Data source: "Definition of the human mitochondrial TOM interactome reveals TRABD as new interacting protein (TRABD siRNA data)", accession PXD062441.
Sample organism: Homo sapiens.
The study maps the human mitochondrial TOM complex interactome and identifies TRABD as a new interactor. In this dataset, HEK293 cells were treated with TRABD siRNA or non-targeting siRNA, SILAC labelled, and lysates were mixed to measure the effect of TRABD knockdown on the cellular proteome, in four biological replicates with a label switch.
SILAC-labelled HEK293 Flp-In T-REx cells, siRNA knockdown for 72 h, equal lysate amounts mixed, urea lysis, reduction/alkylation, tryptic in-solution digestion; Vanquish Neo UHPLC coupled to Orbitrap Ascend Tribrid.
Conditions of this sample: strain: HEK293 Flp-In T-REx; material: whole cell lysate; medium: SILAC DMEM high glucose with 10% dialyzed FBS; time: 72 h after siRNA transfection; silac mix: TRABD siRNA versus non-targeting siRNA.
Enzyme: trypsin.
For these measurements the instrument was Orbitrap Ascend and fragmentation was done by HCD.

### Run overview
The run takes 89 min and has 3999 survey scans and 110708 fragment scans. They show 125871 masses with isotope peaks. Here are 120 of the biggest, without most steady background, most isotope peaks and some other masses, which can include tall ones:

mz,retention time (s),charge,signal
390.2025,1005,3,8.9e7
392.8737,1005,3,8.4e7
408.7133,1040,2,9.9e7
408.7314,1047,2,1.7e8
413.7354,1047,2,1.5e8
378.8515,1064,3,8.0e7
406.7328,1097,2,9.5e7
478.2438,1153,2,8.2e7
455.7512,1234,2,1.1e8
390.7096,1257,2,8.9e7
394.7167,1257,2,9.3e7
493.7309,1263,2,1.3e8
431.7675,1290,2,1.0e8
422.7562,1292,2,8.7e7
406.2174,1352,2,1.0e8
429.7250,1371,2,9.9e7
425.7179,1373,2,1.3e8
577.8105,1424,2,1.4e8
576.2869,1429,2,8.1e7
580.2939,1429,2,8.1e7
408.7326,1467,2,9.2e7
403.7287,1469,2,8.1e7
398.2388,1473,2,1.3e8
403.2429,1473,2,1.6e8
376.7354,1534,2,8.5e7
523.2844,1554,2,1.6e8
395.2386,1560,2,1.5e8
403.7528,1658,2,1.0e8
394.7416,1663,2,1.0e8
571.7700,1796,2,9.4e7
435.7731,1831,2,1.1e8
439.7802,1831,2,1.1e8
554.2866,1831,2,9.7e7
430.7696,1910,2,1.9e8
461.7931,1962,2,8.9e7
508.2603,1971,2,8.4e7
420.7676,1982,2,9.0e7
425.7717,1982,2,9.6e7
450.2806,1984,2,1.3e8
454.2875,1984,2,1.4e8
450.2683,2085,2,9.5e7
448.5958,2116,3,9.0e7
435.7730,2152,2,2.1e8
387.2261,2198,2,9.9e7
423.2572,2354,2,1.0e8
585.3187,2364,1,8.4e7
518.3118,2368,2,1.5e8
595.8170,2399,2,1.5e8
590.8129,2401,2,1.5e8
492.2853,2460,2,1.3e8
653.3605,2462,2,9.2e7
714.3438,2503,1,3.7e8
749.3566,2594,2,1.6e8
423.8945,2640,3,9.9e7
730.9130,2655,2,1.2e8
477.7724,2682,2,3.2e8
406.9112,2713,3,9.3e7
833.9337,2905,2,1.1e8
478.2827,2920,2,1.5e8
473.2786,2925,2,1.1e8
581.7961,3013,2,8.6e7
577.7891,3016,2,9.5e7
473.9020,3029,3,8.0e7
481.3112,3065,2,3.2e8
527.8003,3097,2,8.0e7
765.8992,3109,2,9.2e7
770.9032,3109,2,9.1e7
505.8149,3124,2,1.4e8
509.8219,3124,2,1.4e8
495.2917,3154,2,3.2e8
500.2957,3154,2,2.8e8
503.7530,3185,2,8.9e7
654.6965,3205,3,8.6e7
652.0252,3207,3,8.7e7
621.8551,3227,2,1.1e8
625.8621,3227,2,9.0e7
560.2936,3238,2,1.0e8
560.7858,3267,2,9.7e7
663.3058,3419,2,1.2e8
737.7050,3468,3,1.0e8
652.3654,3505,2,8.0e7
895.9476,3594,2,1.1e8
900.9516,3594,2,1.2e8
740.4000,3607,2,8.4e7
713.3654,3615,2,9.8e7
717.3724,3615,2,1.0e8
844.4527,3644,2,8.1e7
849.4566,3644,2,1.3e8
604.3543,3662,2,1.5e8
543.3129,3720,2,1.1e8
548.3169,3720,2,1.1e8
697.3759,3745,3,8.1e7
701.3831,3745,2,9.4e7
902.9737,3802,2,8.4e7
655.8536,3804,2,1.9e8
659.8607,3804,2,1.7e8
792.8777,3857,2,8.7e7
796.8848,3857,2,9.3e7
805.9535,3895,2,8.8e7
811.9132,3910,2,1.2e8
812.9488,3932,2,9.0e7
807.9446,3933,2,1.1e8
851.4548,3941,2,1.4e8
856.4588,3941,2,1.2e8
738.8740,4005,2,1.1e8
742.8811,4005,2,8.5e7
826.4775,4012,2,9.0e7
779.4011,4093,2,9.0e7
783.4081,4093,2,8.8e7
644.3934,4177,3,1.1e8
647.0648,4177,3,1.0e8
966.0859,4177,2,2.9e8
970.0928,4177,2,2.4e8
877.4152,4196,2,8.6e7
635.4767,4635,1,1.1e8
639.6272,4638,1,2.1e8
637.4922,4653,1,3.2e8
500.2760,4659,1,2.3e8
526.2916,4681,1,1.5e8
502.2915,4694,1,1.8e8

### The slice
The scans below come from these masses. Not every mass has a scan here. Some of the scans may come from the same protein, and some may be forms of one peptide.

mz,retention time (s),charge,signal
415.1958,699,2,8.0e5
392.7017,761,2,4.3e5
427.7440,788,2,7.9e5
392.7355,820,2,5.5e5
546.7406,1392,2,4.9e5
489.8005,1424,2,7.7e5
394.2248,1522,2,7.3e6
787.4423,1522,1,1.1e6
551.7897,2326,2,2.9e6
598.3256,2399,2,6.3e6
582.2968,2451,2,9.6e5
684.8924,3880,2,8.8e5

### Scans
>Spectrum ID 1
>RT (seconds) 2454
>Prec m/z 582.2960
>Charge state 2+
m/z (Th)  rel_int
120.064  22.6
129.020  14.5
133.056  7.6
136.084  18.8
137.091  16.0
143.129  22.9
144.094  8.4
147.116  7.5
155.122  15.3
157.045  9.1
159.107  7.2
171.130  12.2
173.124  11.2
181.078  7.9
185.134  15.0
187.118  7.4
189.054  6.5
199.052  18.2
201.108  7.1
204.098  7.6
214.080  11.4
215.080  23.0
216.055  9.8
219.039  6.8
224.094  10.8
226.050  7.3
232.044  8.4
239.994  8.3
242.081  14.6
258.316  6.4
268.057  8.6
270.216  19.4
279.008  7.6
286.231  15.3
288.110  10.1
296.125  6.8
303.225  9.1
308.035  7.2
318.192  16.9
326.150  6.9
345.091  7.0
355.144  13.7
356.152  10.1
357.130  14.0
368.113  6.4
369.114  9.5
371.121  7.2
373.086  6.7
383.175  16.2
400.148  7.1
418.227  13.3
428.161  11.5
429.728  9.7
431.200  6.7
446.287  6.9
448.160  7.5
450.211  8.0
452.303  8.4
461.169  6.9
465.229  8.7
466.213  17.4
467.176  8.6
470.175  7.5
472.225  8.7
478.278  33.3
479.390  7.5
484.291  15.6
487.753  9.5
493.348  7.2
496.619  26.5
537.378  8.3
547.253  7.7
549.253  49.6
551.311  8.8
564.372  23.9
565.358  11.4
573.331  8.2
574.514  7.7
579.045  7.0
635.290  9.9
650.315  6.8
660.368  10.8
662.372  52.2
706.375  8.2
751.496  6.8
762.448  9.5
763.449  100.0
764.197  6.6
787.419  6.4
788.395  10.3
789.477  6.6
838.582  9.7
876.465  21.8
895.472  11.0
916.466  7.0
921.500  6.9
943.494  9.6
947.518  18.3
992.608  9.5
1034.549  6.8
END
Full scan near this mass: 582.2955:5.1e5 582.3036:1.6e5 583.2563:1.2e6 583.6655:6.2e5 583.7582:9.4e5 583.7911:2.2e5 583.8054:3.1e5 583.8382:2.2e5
Fragment annotation:
y1: 155.122
b3: 288.110
y2: 318.192
b4-18: 383.175
y7-18^2+: 429.728
y4: 549.253
y7: 876.465
y8: 947.518
y9: 1034.549
Ranked matches:
* ESALTLAC[+57.0215]YK[+8.0142] (0.80)
From: Ankyrin repeat domain-containing protein 17 (ANKRD17, O75179) (or a close relative), if the peptide is right

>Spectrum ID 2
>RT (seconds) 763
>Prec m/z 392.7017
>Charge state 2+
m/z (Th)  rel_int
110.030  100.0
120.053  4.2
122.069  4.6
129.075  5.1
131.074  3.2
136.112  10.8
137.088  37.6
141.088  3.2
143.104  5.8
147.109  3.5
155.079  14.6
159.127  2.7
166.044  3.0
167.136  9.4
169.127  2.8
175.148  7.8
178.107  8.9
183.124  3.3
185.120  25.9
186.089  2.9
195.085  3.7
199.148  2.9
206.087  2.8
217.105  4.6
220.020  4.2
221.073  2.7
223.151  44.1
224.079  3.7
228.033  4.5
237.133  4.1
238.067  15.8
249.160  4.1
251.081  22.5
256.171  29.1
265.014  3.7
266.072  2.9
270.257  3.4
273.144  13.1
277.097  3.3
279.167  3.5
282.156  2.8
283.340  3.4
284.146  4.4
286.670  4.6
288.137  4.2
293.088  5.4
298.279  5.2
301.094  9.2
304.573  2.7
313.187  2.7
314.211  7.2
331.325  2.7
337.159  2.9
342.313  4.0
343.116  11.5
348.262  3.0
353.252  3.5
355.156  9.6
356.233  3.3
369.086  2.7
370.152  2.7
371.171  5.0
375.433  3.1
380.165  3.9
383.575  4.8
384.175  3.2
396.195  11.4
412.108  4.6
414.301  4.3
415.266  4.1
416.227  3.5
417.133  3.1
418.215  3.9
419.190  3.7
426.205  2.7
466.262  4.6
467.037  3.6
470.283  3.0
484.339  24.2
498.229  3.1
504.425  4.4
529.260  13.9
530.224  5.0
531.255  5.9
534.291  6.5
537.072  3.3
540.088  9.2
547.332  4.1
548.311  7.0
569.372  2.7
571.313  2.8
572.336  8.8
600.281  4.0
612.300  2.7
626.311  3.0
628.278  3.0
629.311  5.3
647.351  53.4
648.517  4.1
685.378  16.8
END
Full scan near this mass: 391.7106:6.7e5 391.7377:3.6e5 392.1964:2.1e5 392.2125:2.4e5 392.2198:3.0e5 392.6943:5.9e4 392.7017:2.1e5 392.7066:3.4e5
Fragment annotation: -
Ranked matches: not identified

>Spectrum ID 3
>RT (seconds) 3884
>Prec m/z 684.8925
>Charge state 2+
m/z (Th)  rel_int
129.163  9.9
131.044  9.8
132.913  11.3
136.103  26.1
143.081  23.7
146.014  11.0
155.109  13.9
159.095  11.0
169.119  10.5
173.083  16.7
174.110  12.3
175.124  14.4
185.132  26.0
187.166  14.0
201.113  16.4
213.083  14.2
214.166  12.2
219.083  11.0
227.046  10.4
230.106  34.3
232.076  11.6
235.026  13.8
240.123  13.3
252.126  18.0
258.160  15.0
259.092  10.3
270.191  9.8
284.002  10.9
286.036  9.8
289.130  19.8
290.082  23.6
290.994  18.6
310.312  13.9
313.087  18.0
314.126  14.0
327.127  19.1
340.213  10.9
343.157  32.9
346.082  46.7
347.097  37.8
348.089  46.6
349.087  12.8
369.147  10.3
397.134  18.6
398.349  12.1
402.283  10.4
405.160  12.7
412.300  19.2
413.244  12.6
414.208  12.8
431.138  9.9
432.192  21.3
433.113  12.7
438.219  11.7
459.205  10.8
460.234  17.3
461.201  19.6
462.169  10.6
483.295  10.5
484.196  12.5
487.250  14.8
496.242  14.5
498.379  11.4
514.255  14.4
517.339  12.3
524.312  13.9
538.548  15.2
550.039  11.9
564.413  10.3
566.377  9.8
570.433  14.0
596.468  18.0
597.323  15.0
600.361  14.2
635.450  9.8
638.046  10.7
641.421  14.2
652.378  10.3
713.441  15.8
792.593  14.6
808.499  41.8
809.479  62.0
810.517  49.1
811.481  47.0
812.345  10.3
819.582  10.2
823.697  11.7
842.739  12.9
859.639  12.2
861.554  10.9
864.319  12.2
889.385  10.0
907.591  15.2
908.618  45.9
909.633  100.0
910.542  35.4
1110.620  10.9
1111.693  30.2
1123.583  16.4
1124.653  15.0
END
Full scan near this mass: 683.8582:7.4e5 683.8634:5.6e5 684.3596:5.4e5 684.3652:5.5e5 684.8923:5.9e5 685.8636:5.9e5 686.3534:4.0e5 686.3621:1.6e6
Fragment annotation:
y3: 340.213
b3-18: 343.157
b4: 460.234
y5: 600.361
y6: 713.441
Ranked matches:
* LSC[+57.0215]VPVLIFANK[+8.0142] (0.70)
From: ADP-ribosylation factor-like protein 3 (ARL3, P36405), if the peptide is right

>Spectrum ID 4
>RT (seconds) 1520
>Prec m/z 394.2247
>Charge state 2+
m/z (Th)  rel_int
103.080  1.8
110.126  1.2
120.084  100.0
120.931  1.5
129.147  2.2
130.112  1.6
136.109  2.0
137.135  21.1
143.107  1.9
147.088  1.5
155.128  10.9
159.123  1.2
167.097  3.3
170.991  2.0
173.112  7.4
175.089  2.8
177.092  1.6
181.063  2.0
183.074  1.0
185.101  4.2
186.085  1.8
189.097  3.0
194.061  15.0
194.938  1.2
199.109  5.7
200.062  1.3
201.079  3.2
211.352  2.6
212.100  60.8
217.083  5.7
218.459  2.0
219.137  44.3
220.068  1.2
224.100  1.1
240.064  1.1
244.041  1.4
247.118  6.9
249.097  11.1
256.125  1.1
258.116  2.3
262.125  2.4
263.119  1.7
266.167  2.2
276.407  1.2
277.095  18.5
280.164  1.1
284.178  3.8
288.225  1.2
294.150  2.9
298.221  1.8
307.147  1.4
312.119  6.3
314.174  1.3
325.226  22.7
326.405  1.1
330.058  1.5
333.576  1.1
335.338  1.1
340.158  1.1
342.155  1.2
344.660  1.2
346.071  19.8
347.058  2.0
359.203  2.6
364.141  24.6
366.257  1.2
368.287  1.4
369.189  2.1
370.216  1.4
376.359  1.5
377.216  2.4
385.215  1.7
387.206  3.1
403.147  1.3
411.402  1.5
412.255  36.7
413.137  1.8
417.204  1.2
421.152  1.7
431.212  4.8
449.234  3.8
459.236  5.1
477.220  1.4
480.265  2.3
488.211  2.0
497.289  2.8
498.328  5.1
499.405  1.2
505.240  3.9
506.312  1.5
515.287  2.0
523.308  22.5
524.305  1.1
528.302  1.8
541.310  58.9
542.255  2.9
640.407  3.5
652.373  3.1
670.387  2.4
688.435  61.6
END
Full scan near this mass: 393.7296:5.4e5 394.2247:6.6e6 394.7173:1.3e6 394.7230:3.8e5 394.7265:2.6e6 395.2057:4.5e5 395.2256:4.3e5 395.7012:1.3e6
Fragment annotation:
y1: 155.128
y3: 325.226
p-18^2+: 385.215
y4: 412.255
y5-18: 523.308
y5-18 13C: 524.305
y5: 541.310
y6-18: 670.387
Ranked matches:
* VFESIGK[+8.0142] (0.98)
From: Prohibitin 1 (PHB1, P35232)

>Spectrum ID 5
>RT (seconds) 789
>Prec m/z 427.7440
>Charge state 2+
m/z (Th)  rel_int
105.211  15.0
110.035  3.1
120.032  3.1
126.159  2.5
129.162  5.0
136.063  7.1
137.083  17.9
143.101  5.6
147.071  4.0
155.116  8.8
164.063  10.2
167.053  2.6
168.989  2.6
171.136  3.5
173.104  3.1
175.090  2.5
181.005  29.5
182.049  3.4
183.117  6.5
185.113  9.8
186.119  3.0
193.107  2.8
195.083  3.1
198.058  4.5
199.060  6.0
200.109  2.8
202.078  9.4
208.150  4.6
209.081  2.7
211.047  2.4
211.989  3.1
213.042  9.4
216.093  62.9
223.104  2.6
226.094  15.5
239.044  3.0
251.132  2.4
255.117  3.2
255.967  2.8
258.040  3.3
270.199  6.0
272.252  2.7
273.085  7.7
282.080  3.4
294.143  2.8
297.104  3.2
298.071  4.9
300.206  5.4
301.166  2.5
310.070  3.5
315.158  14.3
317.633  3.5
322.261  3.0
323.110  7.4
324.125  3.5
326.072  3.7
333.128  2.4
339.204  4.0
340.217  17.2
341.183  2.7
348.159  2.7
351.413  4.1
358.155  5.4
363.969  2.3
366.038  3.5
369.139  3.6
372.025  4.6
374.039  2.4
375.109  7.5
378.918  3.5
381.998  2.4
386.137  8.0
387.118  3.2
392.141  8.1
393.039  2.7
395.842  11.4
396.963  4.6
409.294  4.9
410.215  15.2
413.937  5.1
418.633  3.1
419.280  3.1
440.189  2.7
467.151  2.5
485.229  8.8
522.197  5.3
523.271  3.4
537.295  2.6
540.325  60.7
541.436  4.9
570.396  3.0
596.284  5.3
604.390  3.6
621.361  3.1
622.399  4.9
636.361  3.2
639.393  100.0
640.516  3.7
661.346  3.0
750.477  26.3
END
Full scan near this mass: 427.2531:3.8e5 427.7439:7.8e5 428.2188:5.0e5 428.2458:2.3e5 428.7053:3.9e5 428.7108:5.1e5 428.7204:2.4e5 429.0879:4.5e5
Fragment annotation: -
Ranked matches: unknown

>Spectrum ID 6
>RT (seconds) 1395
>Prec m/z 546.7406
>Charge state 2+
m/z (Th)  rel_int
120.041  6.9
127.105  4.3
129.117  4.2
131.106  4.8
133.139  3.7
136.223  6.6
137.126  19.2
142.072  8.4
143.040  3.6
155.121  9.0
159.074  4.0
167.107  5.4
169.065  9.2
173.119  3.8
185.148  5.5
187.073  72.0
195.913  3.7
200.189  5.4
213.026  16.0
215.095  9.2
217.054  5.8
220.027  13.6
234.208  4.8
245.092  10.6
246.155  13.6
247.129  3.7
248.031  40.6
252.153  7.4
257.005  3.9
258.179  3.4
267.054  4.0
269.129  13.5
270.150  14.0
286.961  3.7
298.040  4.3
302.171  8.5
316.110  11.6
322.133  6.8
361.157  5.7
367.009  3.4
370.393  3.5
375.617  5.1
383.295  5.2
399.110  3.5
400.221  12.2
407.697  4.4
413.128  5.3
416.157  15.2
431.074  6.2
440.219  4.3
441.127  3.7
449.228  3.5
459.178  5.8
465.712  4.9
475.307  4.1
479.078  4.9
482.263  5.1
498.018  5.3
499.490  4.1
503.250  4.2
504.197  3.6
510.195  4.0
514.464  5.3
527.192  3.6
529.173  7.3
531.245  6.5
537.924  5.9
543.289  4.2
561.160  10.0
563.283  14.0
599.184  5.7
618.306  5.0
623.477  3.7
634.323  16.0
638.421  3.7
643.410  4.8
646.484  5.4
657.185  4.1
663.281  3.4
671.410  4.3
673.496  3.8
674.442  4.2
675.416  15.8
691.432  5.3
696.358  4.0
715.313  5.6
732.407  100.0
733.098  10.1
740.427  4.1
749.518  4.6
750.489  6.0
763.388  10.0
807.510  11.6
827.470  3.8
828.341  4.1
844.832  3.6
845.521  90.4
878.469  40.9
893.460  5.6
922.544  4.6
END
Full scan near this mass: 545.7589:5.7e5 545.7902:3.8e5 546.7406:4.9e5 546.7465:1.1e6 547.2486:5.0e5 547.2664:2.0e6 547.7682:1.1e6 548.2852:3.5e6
Fragment annotation:
y1: 155.121
b2: 215.095
y2-17: 252.153
y3: 400.221
b4: 459.178
y4: 563.283
y5: 634.323
y6: 763.388
Ranked matches:
* DVDEAYMNK[+8.0142] (0.85)
From: Keratin, type II cytoskeletal 8 (KRT8, P05787) (or a close relative)

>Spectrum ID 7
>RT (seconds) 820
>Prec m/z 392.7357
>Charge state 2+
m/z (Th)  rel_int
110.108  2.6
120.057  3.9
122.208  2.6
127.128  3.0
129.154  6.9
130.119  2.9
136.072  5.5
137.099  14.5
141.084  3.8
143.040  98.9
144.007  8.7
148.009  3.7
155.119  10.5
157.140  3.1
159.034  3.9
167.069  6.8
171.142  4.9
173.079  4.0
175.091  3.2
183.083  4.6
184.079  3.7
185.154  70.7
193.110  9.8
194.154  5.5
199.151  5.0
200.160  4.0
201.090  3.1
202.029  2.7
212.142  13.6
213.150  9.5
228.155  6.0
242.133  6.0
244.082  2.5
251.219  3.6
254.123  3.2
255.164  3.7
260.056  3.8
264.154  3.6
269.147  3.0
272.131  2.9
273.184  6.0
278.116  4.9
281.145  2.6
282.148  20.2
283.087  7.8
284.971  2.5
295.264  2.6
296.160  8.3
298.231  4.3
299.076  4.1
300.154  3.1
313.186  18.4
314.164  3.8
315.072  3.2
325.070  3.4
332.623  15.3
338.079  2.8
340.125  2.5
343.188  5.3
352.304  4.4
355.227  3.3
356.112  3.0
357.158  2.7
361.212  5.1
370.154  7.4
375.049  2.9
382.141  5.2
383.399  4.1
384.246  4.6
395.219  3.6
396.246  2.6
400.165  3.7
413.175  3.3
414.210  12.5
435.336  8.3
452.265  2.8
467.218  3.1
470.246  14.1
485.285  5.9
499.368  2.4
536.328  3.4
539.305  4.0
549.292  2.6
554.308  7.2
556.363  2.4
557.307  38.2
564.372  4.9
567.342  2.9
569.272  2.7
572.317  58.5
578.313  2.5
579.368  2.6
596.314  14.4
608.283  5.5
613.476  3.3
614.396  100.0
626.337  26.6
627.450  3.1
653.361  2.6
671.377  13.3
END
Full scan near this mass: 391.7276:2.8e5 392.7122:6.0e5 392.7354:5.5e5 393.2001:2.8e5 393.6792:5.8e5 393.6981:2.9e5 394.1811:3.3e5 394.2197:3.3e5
Fragment annotation:
y2: 212.142
b2: 213.150
y3-17: 296.160
y3: 313.186
y4-18: 396.246
y5: 485.285
y6-18: 554.308
y6: 572.317
y7-18: 653.361
y7: 671.377
Ranked matches:
* LVSATTGK[+8.0142] (0.90)
From: Angio-associated migratory cell protein (AAMP, Q13685)

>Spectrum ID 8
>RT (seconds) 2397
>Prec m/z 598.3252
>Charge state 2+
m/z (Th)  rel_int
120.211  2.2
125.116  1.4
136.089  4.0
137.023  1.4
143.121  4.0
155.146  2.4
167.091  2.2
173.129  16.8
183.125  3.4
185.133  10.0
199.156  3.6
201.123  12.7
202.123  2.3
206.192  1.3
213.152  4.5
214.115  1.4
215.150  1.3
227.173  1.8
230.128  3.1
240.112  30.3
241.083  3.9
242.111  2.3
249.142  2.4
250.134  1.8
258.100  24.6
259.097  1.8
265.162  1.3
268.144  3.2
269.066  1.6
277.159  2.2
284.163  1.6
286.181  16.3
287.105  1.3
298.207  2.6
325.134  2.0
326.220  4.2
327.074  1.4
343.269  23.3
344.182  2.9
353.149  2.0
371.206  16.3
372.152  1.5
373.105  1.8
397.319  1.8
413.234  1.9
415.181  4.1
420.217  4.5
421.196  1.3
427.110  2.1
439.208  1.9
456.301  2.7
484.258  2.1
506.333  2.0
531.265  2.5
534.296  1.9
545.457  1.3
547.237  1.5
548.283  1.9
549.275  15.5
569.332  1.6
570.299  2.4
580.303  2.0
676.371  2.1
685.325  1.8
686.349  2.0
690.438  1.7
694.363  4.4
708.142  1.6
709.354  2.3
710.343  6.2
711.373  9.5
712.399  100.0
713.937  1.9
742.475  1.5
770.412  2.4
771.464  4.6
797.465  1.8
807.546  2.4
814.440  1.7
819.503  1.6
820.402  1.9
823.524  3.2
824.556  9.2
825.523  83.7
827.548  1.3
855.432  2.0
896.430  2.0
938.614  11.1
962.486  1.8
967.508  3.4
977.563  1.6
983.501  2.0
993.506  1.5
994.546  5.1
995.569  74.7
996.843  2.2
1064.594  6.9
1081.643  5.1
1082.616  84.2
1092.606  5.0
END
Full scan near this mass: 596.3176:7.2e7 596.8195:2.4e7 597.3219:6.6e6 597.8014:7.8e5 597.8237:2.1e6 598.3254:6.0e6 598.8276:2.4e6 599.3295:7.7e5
Fragment annotation:
y1: 185.133
b2: 213.152
y2: 298.207
b6-18: 694.363
y5-17: 709.354
y6: 855.432
y7: 983.501
b8-18: 993.506
Ranked matches:
* LVQENQWLR[+10.0083] (0.45)
From: Kinesin light chain 2 (KLC2, Q9H0B6), if the peptide is right

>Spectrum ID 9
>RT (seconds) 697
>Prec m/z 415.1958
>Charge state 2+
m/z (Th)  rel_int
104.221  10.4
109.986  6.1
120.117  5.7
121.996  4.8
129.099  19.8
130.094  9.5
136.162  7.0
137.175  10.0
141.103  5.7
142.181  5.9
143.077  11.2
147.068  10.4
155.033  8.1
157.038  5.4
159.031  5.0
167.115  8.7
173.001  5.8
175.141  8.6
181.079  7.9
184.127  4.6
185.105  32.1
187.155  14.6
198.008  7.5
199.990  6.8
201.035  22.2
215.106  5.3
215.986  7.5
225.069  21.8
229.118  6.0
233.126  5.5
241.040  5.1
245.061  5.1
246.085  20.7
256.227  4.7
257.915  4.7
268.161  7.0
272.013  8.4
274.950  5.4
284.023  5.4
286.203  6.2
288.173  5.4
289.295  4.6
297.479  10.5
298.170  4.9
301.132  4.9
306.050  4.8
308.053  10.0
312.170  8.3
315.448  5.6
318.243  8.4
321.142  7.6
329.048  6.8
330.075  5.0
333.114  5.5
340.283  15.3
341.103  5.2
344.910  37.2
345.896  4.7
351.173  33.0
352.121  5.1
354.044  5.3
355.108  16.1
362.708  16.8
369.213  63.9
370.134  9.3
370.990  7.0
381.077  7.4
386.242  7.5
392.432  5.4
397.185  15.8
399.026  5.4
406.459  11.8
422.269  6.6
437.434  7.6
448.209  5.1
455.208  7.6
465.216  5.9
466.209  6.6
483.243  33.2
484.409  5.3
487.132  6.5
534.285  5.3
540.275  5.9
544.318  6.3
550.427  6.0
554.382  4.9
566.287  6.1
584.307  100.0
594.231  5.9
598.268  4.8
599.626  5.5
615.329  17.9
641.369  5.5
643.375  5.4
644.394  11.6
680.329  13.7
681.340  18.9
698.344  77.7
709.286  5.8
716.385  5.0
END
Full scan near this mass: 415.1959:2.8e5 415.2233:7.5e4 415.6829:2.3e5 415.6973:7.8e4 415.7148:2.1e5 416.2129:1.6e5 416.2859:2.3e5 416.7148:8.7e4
Fragment annotation:
y1-18: 167.115
y4-18^2+: 233.126
b2: 246.085
y3: 369.213
y4: 483.243
y5-18: 566.287
y5: 584.307
y6-18: 680.329
y6-17: 681.340
y6: 698.344
Ranked matches:
* MNTNPSR[+10.0083] (0.99)
From: Large ribosomal subunit protein uL13 (RPL13A, P40429)

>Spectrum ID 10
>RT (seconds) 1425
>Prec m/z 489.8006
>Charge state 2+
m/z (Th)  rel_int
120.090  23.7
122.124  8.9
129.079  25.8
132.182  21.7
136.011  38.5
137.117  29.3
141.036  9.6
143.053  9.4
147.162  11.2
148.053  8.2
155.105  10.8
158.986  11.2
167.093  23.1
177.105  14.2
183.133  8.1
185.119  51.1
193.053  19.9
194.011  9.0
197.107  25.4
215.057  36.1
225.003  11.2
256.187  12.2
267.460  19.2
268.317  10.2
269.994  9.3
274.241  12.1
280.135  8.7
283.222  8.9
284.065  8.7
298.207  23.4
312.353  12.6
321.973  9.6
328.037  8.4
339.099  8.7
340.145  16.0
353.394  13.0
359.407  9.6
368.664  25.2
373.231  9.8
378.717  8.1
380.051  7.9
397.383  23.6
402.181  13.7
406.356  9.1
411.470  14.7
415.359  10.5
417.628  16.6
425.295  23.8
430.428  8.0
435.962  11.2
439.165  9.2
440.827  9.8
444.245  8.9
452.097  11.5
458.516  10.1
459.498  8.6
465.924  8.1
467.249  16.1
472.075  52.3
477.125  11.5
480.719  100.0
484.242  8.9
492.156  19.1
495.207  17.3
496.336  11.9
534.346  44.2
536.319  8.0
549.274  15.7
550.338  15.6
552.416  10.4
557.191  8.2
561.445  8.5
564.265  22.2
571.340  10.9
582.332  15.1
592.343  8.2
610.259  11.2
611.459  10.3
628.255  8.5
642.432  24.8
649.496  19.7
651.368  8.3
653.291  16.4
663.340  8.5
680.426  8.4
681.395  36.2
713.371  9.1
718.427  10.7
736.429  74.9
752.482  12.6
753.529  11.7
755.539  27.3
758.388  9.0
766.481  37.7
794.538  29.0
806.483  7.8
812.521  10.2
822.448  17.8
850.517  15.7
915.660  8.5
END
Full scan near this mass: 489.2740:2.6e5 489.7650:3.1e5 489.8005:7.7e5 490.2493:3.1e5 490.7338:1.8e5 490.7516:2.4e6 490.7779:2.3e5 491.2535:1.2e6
Fragment annotation:
y2: 298.207
b5: 582.332
y6-18: 680.426
b6: 681.395
Ranked matches:
* R[+10.0083]NSTIVLR[+10.0083] (0.35)
From: Neuron navigator 1 (NAV1, Q8NEY1), if the peptide is right

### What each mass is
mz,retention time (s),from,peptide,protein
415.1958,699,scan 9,MNTNPSR[+10.0083],RPL13A
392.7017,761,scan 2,unknown,-
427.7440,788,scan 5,unknown,-
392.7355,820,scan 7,LVSATTGK[+8.0142],AAMP
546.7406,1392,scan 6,DVDEAYMNK[+8.0142],KRT8 (or a close relative)
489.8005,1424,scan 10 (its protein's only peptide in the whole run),R[+10.0083]NSTIVLR[+10.0083] (only a guess),"NAV1, if the peptide is right (rests on one peptide)"
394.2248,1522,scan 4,VFESIGK[+8.0142],PHB1
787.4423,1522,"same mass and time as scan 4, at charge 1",VFESIGK[+8.0142],PHB1
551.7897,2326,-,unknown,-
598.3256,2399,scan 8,LVQENQWLR[+10.0083] (only a guess),"KLC2, if the peptide is right"
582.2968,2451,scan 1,ESALTLAC[+57.0215]YK[+8.0142] (uncertain),"ANKRD17 (or a close relative), if the peptide is right"
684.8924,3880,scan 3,LSC[+57.0215]VPVLIFANK[+8.0142] (uncertain),"ARL3, if the peptide is right"